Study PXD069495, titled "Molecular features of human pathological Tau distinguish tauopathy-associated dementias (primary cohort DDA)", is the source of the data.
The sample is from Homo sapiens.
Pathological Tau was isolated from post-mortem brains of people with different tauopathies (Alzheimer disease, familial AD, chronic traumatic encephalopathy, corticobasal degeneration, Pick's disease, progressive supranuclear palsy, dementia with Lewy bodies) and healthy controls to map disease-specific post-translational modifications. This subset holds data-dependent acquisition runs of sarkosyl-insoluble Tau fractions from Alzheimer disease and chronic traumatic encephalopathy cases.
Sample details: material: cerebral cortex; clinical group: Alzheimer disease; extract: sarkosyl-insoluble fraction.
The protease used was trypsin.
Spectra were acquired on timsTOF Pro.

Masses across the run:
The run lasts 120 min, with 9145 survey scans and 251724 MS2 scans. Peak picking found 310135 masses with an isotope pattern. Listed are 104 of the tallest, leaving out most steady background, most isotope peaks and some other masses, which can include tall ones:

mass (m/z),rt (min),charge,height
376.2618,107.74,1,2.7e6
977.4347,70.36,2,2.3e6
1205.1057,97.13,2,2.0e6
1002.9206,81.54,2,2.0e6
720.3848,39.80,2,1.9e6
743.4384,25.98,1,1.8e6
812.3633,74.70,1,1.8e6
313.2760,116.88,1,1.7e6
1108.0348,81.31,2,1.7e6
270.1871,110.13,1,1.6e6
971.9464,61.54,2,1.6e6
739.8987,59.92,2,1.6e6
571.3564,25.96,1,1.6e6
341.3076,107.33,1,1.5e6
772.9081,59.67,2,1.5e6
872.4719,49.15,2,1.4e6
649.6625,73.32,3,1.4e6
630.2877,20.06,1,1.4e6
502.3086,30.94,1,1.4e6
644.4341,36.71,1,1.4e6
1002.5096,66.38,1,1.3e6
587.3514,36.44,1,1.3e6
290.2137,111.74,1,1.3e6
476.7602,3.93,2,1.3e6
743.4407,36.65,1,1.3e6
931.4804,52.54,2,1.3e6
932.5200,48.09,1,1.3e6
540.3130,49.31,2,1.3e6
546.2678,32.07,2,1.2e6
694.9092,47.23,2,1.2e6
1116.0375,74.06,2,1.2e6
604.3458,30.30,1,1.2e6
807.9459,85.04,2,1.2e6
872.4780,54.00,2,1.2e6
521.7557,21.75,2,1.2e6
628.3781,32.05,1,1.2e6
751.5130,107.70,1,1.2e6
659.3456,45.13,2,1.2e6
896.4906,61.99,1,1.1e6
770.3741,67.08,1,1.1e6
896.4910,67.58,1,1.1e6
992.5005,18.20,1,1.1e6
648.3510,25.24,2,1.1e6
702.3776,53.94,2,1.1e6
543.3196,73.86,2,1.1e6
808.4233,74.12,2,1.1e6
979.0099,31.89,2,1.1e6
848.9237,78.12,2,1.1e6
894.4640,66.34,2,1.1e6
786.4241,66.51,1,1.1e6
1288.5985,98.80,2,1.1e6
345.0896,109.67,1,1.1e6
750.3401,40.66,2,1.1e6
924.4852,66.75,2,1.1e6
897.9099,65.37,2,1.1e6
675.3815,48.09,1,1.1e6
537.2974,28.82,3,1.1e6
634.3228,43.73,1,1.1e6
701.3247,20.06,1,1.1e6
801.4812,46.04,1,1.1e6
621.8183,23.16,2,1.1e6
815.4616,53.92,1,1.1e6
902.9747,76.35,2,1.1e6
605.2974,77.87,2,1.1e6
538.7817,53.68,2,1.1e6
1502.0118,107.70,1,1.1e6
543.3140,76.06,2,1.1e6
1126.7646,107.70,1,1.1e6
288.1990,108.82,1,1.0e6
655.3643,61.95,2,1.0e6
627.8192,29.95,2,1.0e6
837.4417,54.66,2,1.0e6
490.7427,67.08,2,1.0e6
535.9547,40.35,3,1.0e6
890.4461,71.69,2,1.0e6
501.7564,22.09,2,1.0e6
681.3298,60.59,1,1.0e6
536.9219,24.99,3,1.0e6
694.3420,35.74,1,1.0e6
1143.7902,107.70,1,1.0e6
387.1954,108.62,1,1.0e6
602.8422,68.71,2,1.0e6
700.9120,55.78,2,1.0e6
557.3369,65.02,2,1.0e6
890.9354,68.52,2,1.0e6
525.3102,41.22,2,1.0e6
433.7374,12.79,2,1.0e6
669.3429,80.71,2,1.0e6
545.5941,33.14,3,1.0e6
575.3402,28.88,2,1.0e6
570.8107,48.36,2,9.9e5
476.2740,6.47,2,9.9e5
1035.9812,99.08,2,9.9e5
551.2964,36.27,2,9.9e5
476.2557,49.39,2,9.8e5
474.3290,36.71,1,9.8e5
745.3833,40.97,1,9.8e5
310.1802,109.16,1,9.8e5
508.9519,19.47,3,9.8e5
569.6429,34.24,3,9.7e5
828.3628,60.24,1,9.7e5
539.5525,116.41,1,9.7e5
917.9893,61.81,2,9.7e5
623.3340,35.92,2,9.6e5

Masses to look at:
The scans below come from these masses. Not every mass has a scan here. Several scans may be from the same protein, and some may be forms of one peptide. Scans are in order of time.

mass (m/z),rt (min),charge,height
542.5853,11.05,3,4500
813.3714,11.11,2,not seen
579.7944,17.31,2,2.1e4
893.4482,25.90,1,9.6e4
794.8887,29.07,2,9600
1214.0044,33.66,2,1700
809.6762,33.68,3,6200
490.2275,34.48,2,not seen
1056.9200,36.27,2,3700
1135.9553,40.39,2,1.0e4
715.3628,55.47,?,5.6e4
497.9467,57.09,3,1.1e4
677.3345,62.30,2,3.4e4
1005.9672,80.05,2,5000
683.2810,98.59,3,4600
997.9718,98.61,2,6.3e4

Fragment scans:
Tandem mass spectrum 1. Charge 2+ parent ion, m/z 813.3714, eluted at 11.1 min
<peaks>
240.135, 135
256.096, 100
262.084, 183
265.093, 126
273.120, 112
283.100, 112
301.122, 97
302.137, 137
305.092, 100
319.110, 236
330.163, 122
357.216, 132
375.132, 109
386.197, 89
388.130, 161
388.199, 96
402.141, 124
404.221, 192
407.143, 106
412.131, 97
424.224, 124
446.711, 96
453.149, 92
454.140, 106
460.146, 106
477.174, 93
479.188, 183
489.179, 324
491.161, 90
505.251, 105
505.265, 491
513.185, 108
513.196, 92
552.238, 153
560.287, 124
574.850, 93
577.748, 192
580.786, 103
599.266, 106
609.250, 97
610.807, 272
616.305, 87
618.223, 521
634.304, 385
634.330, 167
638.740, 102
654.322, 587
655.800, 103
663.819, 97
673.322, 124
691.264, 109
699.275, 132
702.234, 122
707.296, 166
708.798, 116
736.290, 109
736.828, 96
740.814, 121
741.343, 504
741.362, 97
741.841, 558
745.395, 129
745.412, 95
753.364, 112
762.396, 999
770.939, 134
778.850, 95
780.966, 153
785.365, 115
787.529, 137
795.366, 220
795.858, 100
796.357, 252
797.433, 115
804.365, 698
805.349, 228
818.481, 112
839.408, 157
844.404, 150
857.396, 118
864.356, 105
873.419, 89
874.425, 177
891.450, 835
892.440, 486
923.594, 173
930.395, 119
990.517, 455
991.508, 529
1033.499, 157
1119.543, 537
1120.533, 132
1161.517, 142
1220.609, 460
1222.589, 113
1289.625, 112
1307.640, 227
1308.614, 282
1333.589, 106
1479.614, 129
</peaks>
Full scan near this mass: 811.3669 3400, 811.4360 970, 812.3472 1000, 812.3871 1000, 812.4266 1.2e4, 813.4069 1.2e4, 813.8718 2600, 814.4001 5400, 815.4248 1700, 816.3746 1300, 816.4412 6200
Assigned peaks:
| m/z | ion |
|---|---|
| 404.22 | y3 |
| 505.27 | y4 |
| 634.30 | y5 |
| 762.40 | y6 |
| 891.45 | y7 |
| 990.52 | y8 |
| 1119.54 | y9 |
| 560.29 | y9++ |
| 1220.61 | y10 |
| 610.81 | y10++ |
| 1307.64 | y11 |
| 654.32 | y11++ |
| 741.34 | y12++ |
| 319.11 | b3 |
| 864.36 | b8 |
| 1479.61 | b13 |
| 386.20 | y3-H2O |
| 616.31 | y5-H2O |
| 873.42 | y7-H2O |
| 874.43 | y7-NH3 |
| 1289.63 | y11-H2O |
| 388.13 | b4-H2O |
| 489.18 | b5-H2O |
| 618.22 | b6-H2O |
| 552.24 | b10-H2O++ |
| 1333.59 | b12-NH3 |
| 804.37 | precursor-H2O++ |
| 357.22 | int(VEK) |
| 741.84 | y12++ isotope |
Sequence: GSC(+71.04)STEVEKETQEK (99%)

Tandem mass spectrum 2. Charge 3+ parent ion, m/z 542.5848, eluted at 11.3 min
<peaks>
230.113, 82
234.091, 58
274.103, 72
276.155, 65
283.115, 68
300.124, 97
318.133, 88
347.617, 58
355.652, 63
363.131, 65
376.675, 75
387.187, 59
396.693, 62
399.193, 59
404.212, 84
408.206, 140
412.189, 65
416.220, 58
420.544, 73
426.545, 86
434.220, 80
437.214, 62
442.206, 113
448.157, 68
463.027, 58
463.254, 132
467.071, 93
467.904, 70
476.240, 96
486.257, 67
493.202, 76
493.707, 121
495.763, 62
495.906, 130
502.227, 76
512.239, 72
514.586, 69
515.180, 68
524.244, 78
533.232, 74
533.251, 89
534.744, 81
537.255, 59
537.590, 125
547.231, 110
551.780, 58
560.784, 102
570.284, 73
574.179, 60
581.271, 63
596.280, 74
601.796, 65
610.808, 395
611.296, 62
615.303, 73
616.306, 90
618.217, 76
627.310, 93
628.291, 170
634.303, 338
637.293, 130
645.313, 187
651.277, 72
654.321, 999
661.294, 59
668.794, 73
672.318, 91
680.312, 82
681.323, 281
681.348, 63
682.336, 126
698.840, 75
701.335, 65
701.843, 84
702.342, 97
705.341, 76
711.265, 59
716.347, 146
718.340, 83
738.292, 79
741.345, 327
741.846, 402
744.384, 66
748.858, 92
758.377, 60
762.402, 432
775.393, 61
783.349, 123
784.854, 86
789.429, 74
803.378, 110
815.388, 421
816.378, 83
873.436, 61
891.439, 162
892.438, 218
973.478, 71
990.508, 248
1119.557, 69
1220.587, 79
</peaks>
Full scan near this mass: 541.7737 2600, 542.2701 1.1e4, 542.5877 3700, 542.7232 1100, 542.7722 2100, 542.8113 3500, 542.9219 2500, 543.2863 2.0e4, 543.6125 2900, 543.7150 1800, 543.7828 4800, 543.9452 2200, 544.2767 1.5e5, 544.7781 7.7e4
Same neutral mass as scan 1, in a different charge state and at about the same time. Recurring here: scan 1's y6, y7, y8, y9, y10, y10++, y11++ and y12++.
Assigned peaks:
| m/z | ion |
|---|---|
| 276.16 | y2 |
| 404.21 | y3 |
| 634.30 | y5 |
| 762.40 | y6 |
| 891.44 | y7 |
| 990.51 | y8 |
| 495.76 | y8++ |
| 1119.56 | y9 |
| 1220.59 | y10 |
| 610.81 | y10++ |
| 654.32 | y11++ |
| 741.35 | y12++ |
| 784.85 | y13++ |
| 387.19 | y3-NH3 |
| 744.38 | y6-H2O |
| 873.44 | y7-H2O |
| 437.21 | y7-H2O++ |
| 973.48 | y8-NH3 |
| 601.80 | y10-H2O++ |
| 645.31 | y11-H2O++ |
| 618.22 | b6-H2O |
| 363.13 | int(C(+71.04)ST) |
| 486.26 | int(EVEK) |
| 741.85 | y12++ isotope |
Sequence: GSC(+71.04)STEVEKETQEK (99%)

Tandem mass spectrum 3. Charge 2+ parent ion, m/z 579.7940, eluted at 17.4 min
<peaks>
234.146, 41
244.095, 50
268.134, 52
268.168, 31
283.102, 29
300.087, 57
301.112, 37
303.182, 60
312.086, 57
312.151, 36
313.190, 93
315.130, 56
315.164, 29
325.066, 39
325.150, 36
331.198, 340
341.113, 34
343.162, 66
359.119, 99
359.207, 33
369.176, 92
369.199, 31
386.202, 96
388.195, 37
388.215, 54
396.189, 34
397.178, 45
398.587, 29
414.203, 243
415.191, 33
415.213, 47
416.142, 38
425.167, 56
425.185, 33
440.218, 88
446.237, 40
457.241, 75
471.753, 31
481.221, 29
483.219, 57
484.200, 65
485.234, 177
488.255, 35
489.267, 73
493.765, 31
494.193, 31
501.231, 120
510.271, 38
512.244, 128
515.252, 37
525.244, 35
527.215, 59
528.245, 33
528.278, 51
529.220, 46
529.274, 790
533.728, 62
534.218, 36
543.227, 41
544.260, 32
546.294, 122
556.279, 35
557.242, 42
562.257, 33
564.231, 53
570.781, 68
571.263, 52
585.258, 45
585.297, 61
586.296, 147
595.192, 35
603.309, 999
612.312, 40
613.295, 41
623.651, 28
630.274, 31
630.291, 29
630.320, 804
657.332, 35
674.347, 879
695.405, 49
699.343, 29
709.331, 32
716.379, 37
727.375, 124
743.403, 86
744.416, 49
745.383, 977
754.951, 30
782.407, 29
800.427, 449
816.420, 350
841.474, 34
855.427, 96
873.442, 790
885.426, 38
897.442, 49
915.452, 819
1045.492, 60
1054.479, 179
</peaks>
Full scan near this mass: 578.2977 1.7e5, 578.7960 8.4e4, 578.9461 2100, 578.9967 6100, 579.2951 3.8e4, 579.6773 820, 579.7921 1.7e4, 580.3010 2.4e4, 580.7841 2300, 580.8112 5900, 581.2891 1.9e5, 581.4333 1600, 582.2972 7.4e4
Assigned peaks:
| m/z | ion |
|---|---|
| 234.15 | y2 |
| 331.20 | y3 |
| 489.27 | y5 |
| 546.29 | y6 |
| 603.31 | y7 |
| 674.35 | y8 |
| 745.38 | y9 |
| 816.42 | y10 |
| 873.44 | y11 |
| 493.77 | y12++ |
| 343.16 | b4 |
| 414.20 | b5 |
| 485.23 | b6 |
| 613.30 | b8 |
| 313.19 | y3-H2O |
| 528.28 | y6-H2O |
| 585.30 | y7-H2O |
| 727.38 | y9-H2O |
| 855.43 | y11-H2O |
| 325.15 | b4-H2O |
| 396.19 | b5-H2O |
| 709.33 | b10-H2O |
| 315.16 | a4 |
| 386.20 | a5 |
| 457.24 | a6 |
| 570.78 | precursor-H2O++ |
Sequence: GDLGAAAGGGTPSK (99%)

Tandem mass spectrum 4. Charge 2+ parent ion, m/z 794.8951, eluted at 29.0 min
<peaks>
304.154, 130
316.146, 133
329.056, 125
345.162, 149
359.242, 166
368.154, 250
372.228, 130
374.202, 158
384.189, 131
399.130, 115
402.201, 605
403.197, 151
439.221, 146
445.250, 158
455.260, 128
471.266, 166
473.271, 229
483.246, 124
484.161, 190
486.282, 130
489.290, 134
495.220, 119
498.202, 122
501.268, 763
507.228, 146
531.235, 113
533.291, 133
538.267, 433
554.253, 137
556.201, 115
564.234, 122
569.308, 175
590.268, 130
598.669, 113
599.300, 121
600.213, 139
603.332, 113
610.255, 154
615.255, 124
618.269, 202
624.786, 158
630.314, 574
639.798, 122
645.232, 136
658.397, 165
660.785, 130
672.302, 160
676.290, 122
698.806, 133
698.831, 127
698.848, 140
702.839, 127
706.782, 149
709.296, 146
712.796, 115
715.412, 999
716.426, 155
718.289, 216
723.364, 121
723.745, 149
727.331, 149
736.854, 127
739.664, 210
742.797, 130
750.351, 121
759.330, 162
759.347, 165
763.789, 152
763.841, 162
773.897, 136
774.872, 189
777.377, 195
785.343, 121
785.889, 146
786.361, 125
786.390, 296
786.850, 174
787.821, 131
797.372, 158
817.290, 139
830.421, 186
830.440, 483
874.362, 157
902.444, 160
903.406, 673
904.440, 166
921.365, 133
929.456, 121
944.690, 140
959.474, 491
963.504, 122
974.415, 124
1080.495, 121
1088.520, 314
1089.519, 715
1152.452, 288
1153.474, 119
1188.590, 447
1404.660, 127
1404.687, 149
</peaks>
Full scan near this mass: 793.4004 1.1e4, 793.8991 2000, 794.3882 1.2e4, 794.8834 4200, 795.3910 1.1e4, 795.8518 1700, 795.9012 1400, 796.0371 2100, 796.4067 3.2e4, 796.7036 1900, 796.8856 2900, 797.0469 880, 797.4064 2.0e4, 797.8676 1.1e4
Assigned peaks:
| m/z | ion |
|---|---|
| 359.24 | y3 |
| 658.40 | y6 |
| 715.41 | y7 |
| 830.44 | y8 |
| 959.47 | y9 |
| 1088.52 | y10 |
| 402.20 | b4 |
| 501.27 | b5 |
| 630.31 | b6 |
| 759.35 | b7 |
| 874.36 | b8 |
| 471.27 | y4-NH3 |
| 384.19 | b4-H2O |
| 698.83 | b14-H2O++ |
| 374.20 | a4 |
| 473.27 | a5 |
| 785.89 | precursor-H2O++ |
| 786.39 | precursor-NH3++ |
Sequence: GKSEVEEN(+0.98)GAVEIAR (99%)

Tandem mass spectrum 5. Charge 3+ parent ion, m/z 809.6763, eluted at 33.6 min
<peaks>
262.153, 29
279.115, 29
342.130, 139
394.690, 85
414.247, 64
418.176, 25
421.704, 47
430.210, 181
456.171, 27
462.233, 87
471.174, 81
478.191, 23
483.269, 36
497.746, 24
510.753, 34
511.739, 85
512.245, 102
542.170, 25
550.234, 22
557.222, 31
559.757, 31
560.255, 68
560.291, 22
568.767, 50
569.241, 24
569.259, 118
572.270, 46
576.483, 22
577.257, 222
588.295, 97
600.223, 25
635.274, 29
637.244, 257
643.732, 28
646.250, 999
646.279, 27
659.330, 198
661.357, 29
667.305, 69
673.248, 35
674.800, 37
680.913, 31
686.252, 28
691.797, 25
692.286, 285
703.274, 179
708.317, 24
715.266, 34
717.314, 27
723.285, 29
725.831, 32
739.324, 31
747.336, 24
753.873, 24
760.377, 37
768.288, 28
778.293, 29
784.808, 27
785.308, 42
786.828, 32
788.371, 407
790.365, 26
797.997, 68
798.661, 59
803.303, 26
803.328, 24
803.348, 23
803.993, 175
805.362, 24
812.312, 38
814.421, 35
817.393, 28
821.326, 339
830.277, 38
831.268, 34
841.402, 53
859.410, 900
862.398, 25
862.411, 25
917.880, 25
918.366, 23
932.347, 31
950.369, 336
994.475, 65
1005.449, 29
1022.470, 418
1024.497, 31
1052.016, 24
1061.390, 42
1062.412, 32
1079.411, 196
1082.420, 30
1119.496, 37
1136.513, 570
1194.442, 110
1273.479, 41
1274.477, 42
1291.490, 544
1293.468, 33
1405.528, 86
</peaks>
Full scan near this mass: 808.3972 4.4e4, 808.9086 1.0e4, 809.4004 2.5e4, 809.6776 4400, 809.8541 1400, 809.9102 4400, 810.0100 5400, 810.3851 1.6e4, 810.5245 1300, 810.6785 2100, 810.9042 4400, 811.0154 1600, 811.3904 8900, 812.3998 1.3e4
Assigned peaks:
| m/z | ion |
|---|---|
| 262.15 | y2 |
| 462.23 | y4 |
| 577.26 | y5 |
| 692.29 | y6 |
| 821.33 | y7 |
| 950.37 | y8 |
| 1079.41 | y9 |
| 1194.44 | y10 |
| 1291.49 | y11 |
| 646.25 | y11++ |
| 1405.53 | y12 |
| 703.27 | y12++ |
| 784.81 | y13++ |
| 414.25 | b4 |
| 588.30 | b5 |
| 659.33 | b6 |
| 788.37 | b7 |
| 394.69 | b7++ |
| 859.41 | b8 |
| 430.21 | b8++ |
| 1022.47 | b9 |
| 511.74 | b9++ |
| 1136.51 | b10 |
| 568.77 | b10++ |
| 674.80 | b12++ |
| 739.32 | b13++ |
| 803.33 | y7-H2O |
| 932.35 | y8-H2O |
| 1061.39 | y9-H2O |
| 1273.48 | y11-H2O |
| 1274.48 | y11-NH3 |
| 637.24 | y11-H2O++ |
| 841.40 | b8-H2O |
| 1005.45 | b9-NH3 |
| 1119.50 | b10-NH3 |
| 559.76 | b10-H2O++ |
| 560.26 | b10-NH3++ |
| 760.38 | a7 |
| 994.48 | a9 |
| 803.99 | precursor-NH3+++ |
| 342.13 | int(PDE) |
| 456.17 | int(NPDE) |
| 471.17 | int(PDEE) |
| 478.19 | int(EAYN) |
| 512.25 | b9++ isotope |
| 785.31 | y13++ isotope |
Sequence: RASVC(+71.04)AEAYNPDEEEDDAESR (99%)

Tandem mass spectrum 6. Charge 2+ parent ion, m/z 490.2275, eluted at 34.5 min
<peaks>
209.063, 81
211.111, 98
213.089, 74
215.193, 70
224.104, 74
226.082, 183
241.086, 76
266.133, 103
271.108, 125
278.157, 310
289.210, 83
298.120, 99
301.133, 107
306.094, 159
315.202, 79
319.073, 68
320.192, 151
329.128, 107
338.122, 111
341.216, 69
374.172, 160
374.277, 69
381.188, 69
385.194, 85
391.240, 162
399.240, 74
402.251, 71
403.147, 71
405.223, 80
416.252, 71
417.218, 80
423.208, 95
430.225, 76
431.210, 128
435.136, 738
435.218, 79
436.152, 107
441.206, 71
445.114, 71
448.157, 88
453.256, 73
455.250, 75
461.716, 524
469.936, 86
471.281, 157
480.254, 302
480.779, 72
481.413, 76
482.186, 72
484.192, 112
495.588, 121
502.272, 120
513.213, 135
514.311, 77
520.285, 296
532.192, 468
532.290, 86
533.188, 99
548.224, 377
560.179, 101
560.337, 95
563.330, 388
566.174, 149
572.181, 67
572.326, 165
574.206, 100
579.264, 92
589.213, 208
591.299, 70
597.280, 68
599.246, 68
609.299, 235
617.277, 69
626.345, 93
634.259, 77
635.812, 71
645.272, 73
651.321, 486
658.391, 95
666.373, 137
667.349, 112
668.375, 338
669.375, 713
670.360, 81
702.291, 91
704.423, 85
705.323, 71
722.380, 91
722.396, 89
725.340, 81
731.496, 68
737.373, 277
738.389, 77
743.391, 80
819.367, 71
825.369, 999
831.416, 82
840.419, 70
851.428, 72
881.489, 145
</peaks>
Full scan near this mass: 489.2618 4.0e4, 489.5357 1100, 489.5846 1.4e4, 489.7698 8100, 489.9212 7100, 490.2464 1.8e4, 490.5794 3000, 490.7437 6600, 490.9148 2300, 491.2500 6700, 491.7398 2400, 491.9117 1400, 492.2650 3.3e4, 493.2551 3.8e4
Assigned peaks:
| m/z | ion |
|---|---|
| 278.16 | y2 |
| 391.24 | y3 |
| 520.29 | y4 |
| 651.32 | y5 |
| 825.37 | y6 |
| 461.72 | y7++ |
| 329.13 | b3 |
| 589.21 | b5 |
| 702.29 | b6 |
| 502.27 | y4-H2O |
| 301.13 | a3 |
| 374.17 | int(MEI) |
| 403.15 | int(PC(+71.04)M) |
| 435.14 | int(C(+71.04)ME) |
| 532.19 | int(PC(+71.04)ME) |
| 548.22 | int(C(+71.04)MEI) |
| 645.27 | int(PC(+71.04)MEI) |
Sequence: GPC(+71.04)MEIMK (99%)

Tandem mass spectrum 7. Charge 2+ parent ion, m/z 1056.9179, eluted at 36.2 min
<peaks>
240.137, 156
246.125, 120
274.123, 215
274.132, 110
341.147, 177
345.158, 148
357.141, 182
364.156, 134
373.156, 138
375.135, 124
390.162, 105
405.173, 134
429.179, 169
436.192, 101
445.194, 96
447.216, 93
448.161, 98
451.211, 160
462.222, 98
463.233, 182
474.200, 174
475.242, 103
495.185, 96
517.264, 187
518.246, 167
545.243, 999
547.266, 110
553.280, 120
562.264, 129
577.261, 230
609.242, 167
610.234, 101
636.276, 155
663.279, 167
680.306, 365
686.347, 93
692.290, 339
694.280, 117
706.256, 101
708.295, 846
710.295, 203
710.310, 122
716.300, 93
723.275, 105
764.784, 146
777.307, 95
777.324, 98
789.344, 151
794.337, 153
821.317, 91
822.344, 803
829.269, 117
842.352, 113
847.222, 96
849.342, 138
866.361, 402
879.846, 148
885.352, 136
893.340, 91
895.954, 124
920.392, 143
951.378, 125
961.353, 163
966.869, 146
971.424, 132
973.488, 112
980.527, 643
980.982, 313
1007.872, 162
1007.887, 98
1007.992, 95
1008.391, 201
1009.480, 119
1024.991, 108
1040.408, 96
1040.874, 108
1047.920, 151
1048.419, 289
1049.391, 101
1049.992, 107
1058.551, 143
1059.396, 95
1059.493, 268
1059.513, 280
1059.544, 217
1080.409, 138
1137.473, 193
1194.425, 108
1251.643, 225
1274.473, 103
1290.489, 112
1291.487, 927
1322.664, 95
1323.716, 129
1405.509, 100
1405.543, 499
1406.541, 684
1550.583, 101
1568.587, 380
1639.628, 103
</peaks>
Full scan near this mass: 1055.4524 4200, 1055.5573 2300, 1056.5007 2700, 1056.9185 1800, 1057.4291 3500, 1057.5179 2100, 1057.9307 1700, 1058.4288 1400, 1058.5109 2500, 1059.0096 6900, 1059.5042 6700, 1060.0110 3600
Against scan 5, the neutral mass is about 314.19 Da lighter. Recurring here: scan 5's y4, y5, y6, y7, y10, y11 and y12. Shifted by that mass: scan 5's b9 to 708.30 (b6 here), b10 to 822.34 (b7 here).
Assigned peaks:
| m/z | ion |
|---|---|
| 462.22 | y4 |
| 577.26 | y5 |
| 692.29 | y6 |
| 821.32 | y7 |
| 1194.43 | y10 |
| 1291.49 | y11 |
| 1405.54 | y12 |
| 1568.59 | y13 |
| 1639.63 | y14 |
| 274.12 | b2 |
| 345.16 | b3 |
| 474.20 | b4 |
| 545.24 | b5 |
| 708.30 | b6 |
| 822.34 | b7 |
| 1274.47 | y11-NH3 |
| 1550.58 | y13-H2O |
| 246.13 | a2 |
| 680.31 | a6 |
| 1047.92 | precursor-H2O++ |
| 1048.42 | precursor-NH3++ |
| 1406.54 | y12 isotope |
Sequence: VC(+71.04)AEAYNPDEEEDDAESR (99%)

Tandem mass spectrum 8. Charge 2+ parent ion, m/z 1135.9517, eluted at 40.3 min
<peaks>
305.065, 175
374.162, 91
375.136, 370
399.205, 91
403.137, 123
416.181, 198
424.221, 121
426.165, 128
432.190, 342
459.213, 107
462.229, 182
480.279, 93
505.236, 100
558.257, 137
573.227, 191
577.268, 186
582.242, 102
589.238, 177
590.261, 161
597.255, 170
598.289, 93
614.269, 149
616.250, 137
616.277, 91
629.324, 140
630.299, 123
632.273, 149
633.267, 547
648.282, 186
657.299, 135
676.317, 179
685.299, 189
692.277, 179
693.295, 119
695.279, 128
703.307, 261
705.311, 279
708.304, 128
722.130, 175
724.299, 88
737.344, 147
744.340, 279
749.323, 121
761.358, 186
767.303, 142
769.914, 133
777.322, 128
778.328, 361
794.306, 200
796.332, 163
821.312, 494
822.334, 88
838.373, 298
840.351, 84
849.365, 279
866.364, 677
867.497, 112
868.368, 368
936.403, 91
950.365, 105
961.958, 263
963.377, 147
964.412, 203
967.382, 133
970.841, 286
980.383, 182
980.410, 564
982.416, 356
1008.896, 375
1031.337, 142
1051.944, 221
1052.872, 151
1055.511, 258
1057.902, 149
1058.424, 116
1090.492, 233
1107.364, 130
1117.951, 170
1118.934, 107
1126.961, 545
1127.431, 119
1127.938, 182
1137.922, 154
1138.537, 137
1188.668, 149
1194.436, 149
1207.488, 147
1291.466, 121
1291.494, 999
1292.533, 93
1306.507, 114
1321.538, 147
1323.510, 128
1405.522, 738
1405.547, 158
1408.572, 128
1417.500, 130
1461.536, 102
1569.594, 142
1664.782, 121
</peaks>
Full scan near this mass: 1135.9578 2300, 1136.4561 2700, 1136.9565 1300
Compared with scan 5, this peptide measures about 156.12 Da lighter. The peaks in common include that scan's y4, y5, y6, y7, y8, y10, y11 and y12. Shifted by that mass: scan 5's b8 to 703.31 (b7 here), b9 to 866.36 (b8 here), b10 to 980.41 (b9 here).
Assigned peaks:
| m/z | ion |
|---|---|
| 462.23 | y4 |
| 577.27 | y5 |
| 692.28 | y6 |
| 821.31 | y7 |
| 950.37 | y8 |
| 1194.44 | y10 |
| 1291.49 | y11 |
| 1405.55 | y12 |
| 432.19 | b4 |
| 632.27 | b6 |
| 703.31 | b7 |
| 866.36 | b8 |
| 980.41 | b9 |
| 1321.54 | b12 |
| 374.16 | y3-NH3 |
| 614.27 | b6-H2O |
| 685.30 | b7-H2O |
| 963.38 | b9-NH3 |
| 838.37 | a8 |
| 1126.96 | precursor-H2O++ |
| 1127.43 | precursor-NH3++ |
| 1127.94 | precursor-NH3++ isotope |
Sequence: ASVC(+71.04)AEAYNPDEEEDDAESR (99%)

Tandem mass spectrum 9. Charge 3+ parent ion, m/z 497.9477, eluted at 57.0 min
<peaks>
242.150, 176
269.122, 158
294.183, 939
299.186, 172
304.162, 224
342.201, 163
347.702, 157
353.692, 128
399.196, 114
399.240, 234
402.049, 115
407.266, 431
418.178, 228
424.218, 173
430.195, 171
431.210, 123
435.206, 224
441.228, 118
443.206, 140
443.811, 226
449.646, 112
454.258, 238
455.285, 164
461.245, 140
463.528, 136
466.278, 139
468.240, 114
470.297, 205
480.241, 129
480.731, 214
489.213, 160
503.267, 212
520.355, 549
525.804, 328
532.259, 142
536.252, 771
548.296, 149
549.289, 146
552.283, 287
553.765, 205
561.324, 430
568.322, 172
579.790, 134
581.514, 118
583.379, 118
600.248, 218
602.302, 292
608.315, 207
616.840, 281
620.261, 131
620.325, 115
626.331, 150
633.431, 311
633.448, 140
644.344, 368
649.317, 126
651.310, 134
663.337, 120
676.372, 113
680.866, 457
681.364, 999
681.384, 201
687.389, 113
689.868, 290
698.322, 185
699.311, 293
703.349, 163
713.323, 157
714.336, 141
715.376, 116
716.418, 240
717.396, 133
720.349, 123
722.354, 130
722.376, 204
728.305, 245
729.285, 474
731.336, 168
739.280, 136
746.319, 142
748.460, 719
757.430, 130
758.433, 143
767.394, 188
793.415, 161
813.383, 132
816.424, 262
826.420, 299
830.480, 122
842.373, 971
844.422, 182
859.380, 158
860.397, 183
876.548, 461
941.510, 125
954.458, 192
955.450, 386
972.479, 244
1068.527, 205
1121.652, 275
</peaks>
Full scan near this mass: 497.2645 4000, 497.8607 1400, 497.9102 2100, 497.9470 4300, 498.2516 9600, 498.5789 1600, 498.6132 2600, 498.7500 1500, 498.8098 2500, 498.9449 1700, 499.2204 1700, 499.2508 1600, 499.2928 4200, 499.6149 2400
Assigned peaks:
| m/z | ion |
|---|---|
| 294.18 | y2 |
| 407.27 | y3 |
| 520.36 | y4 |
| 633.43 | y5 |
| 748.46 | y6 |
| 876.55 | y7 |
| 525.80 | y8++ |
| 1121.65 | y9 |
| 561.32 | y9++ |
| 689.87 | y11++ |
| 242.15 | b2 |
| 430.20 | b7++ |
| 972.48 | b8 |
| 616.84 | y10-H2O++ |
| 680.87 | y11-H2O++ |
| 681.36 | y11-NH3++ |
| 424.22 | b4-H2O |
| 842.37 | b7-NH3 |
| 954.46 | b8-H2O |
| 955.45 | b8-NH3 |
| 1068.53 | b9-NH3 |
| 342.20 | int(DIL) |
| 418.18 | int(C(+71.04)KD) |
| 455.29 | int(DILL) |
| 470.30 | int(KDIL) |
| 489.21 | int(AC(+71.04)KD) |
Sequence: LQEAC(+71.04)KDILLFK (99%)

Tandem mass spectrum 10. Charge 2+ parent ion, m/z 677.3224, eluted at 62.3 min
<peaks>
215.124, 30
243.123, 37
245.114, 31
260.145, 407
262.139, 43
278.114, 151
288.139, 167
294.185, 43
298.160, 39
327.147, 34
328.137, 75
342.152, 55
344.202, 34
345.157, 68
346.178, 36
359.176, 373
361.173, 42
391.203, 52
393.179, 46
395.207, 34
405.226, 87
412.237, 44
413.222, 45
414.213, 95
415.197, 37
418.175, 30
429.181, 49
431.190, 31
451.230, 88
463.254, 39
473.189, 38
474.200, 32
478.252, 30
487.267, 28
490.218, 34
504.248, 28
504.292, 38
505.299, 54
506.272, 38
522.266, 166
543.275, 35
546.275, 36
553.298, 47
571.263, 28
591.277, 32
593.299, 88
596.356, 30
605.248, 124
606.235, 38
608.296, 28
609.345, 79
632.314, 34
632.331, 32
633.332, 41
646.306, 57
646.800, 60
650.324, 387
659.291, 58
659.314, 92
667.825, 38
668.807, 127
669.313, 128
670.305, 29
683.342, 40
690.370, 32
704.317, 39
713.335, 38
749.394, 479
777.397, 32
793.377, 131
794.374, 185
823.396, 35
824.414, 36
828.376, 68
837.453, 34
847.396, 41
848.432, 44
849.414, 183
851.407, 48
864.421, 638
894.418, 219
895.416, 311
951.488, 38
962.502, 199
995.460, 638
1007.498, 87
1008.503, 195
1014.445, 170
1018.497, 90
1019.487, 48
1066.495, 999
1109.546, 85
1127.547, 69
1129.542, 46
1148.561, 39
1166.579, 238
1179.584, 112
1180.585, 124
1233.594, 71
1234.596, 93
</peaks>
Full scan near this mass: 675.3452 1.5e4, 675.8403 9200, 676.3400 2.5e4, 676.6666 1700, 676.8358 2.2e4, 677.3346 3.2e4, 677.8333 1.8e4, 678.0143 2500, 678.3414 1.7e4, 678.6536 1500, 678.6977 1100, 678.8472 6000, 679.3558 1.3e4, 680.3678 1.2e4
Assigned peaks:
| m/z | ion |
|---|---|
| 451.23 | y3 |
| 522.27 | y4 |
| 650.32 | y5 |
| 749.39 | y6 |
| 864.42 | y7 |
| 995.46 | y8 |
| 1066.50 | y9 |
| 1179.58 | y10 |
| 288.14 | b2 |
| 359.18 | b3 |
| 490.22 | b4 |
| 605.25 | b5 |
| 704.32 | b6 |
| 632.31 | y5-H2O |
| 847.40 | y7-NH3 |
| 260.15 | a2 |
| 668.81 | precursor-NH3++ |
| 474.20 | int(MDVQ) |
| 669.31 | precursor-NH3++ isotope |
| 1180.59 | y10 isotope |
Sequence: C(+71.04)LAMDVQAFER (99%)

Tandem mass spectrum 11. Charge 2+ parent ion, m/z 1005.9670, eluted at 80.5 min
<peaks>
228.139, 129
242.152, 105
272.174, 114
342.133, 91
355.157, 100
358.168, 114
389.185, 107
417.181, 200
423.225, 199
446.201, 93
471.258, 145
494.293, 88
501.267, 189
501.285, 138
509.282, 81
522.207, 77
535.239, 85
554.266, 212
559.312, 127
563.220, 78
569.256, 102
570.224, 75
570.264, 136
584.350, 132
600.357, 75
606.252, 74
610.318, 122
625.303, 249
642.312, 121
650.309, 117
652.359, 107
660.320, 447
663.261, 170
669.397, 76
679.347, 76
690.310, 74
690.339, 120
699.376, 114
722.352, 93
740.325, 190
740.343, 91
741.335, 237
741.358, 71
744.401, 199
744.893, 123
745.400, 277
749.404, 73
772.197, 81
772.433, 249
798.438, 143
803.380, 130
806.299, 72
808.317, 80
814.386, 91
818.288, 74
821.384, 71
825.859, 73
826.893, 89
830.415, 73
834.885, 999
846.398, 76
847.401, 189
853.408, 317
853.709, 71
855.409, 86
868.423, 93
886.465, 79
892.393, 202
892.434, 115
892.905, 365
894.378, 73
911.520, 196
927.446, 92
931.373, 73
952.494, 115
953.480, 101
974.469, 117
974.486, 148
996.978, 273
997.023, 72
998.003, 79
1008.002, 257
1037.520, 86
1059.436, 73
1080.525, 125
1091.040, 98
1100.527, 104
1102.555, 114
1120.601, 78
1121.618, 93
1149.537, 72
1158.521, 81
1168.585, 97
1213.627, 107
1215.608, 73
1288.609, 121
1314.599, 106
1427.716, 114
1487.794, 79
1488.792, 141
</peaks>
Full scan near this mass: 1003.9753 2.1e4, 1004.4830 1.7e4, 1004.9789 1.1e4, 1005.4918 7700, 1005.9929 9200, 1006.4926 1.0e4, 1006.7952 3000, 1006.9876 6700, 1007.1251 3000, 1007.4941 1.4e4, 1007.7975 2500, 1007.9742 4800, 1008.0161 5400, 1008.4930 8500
Assigned peaks:
| m/z | ion |
|---|---|
| 423.23 | y3 |
| 554.27 | y4 |
| 625.30 | y5 |
| 740.33 | y6 |
| 853.41 | y7 |
| 952.49 | y8 |
| 1080.53 | y9 |
| 1314.60 | y11 |
| 834.89 | y14++ |
| 892.39 | y15++ |
| 228.14 | b2 |
| 569.26 | b5 |
| 931.37 | b8 |
| 1059.44 | b9 |
| 1158.52 | b10 |
Sequence: NLDPEQM(+15.99)SQVLDAMFEK (99%)

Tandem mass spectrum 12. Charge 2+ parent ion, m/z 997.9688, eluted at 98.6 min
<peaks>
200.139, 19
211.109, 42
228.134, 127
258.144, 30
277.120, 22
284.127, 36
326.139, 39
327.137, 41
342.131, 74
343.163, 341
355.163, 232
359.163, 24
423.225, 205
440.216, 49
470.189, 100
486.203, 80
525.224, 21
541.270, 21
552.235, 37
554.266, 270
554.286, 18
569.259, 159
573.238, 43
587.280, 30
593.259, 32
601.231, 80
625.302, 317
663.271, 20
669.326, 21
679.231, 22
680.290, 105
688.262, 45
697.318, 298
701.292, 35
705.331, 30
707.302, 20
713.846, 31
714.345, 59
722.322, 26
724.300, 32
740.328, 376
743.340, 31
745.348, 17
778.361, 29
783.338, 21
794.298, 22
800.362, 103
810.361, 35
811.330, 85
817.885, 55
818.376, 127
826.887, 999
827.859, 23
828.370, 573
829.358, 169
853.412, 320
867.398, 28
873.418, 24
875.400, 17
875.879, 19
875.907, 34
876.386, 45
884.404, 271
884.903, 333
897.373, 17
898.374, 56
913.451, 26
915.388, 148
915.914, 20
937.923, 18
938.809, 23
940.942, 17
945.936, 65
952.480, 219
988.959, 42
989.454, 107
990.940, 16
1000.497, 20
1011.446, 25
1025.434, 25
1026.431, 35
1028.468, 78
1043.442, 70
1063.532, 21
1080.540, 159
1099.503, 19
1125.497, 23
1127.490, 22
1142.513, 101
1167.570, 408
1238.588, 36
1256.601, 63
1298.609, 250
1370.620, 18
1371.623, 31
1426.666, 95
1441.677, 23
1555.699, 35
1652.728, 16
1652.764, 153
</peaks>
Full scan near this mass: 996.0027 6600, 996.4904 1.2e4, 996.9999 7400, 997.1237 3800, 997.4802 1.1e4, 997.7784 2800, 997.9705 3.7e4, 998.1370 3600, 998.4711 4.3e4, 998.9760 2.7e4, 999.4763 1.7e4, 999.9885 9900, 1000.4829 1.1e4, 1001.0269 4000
Compared with scan 11, this peptide measures about 16.00 Da lighter. Shared peaks include scan 11's b5, y3, y4, y5, y6, y7, y8 and y9. Shifted by that mass, divided by the ion's charge: that scan's b8 to 915.39, b9 to 1043.44, b10 to 1142.51, y11 to 1298.61, y14++ to 826.89.
Assigned peaks:
| m/z | ion |
|---|---|
| 423.23 | y3 |
| 554.27 | y4 |
| 625.30 | y5 |
| 740.33 | y6 |
| 853.41 | y7 |
| 952.48 | y8 |
| 1080.54 | y9 |
| 1167.57 | y10 |
| 1298.61 | y11 |
| 1426.67 | y12 |
| 713.85 | y12++ |
| 1555.70 | y13 |
| 778.36 | y13++ |
| 1652.76 | y14 |
| 826.89 | y14++ |
| 884.40 | y15++ |
| 940.94 | y16++ |
| 228.13 | b2 |
| 343.16 | b3 |
| 440.22 | b4 |
| 569.26 | b5 |
| 697.32 | b6 |
| 915.39 | b8 |
| 1043.44 | b9 |
| 1142.51 | b10 |
| 1370.62 | b12 |
| 1441.68 | b13 |
| 258.14 | y2-H2O |
| 722.32 | y6-H2O |
| 705.33 | y12-NH3++ |
| 817.89 | y14-H2O++ |
| 818.38 | y14-NH3++ |
| 875.40 | y15-H2O++ |
| 875.88 | y15-NH3++ |
| 211.11 | b2-NH3 |
| 326.14 | b3-NH3 |
| 552.24 | b5-NH3 |
| 680.29 | b6-NH3 |
| 811.33 | b7-NH3 |
| 897.37 | b8-H2O |
| 1025.43 | b9-H2O |
| 1026.43 | b9-NH3 |
| 1125.50 | b10-NH3 |
| 1238.59 | b11-NH3 |
| 200.14 | a2 |
| 988.96 | precursor-H2O++ |
| 989.45 | precursor-NH3++ |
| 277.12 | int(FE) |
| 342.13 | int(DPE) |
| 355.16 | int(PEQ) |
| 470.19 | int(DPEQ) |
| 486.20 | int(PEQM) |
| 573.24 | int(PEQMS) |
| 701.29 | int(PEQMSQ) |
| 875.91 | y15-H2O++ isotope |
| 884.90 | y15++ isotope |
Sequence: NLDPEQMSQVLDAMFEK (99%)

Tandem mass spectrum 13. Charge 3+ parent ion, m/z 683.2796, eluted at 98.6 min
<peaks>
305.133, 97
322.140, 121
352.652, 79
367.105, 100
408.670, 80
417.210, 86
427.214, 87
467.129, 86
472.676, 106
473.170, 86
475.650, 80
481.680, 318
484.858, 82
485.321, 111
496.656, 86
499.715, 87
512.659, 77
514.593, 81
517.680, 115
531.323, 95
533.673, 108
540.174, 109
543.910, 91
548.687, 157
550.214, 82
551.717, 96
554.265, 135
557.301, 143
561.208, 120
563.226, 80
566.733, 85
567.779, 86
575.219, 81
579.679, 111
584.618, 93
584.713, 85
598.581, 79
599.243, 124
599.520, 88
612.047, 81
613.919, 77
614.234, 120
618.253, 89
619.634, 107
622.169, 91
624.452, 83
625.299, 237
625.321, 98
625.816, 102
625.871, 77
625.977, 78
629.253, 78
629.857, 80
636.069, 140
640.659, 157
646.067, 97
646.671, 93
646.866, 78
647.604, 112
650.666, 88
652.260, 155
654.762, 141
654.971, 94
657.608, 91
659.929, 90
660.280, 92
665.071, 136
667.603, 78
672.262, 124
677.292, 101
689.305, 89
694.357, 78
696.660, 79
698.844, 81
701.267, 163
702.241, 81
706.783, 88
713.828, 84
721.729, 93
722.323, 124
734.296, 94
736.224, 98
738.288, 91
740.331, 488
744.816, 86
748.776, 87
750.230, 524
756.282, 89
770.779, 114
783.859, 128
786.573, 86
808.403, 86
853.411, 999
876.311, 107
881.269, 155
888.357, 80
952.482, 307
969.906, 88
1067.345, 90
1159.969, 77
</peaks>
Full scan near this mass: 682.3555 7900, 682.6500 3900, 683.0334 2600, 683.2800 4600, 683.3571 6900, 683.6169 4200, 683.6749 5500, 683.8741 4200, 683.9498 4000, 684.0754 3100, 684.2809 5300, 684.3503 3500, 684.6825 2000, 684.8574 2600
Against scan 12, the neutral mass is about 52.89 Da heavier. Shared peaks include that scan's y4, y5, y6, y7 and y8.
Assigned peaks:
| m/z | ion |
|---|---|
| 554.27 | y4 |
| 625.30 | y5 |
| 740.33 | y6 |
| 853.41 | y7 |
| 427.21 | y7++ |
| 952.48 | y8 |
| 622.17 | b5 |
| 750.23 | b6 |
| 881.27 | b7 |
| 722.32 | y6-H2O |
Sequence: NLDPEQMSQVLDAMFEK with an iron(III) ion in place of three protons (+52.911 Da) (unlocalised) (90%)

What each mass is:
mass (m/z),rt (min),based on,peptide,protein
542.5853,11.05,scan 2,GSC(+71.04)STEVEKETQEK,ATP6V1G1
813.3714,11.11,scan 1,GSC(+71.04)STEVEKETQEK,ATP6V1G1
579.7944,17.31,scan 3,GDLGAAAGGGTPSK,PRKAR2B
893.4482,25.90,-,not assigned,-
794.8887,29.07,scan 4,GKSEVEEN(+0.98)GAVEIAR,PRKAR2B
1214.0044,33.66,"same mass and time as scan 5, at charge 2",RASVC(+71.04)AEAYNPDEEEDDAESR,PRKAR2B
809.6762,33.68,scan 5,RASVC(+71.04)AEAYNPDEEEDDAESR,PRKAR2B
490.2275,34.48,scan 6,GPC(+71.04)MEIMK,PRKAR2B
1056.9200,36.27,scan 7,VC(+71.04)AEAYNPDEEEDDAESR,PRKAR2B
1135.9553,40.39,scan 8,ASVC(+71.04)AEAYNPDEEEDDAESR,PRKAR2B
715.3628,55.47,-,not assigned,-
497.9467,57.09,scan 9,LQEAC(+71.04)KDILLFK,PRKAR2B (or a close relative)
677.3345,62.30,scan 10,C(+71.04)LAMDVQAFER,PRKAR2B
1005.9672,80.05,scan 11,NLDPEQM(+15.99)SQVLDAMFEK,PRKAR2B
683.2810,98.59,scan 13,"NLDPEQMSQVLDAMFEK and an iron(III) ion in place of three protons (+52.911 Da), position not fixed by the fragments",PRKAR2B
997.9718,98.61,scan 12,NLDPEQMSQVLDAMFEK,PRKAR2B

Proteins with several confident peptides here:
- Scans 3, 4, 5, 6, 7, 8, 9, 10, 11, 12 and 13: 9 peptides of cAMP-dependent protein kinase type II-beta regulatory subunit (PRKAR2B, P31323). These scans cover residues 59-72, 112-132, 145-173, 329-343, 373-383 and 386-393 of its 418 residues. 1 of the peptides could also come from a close relative.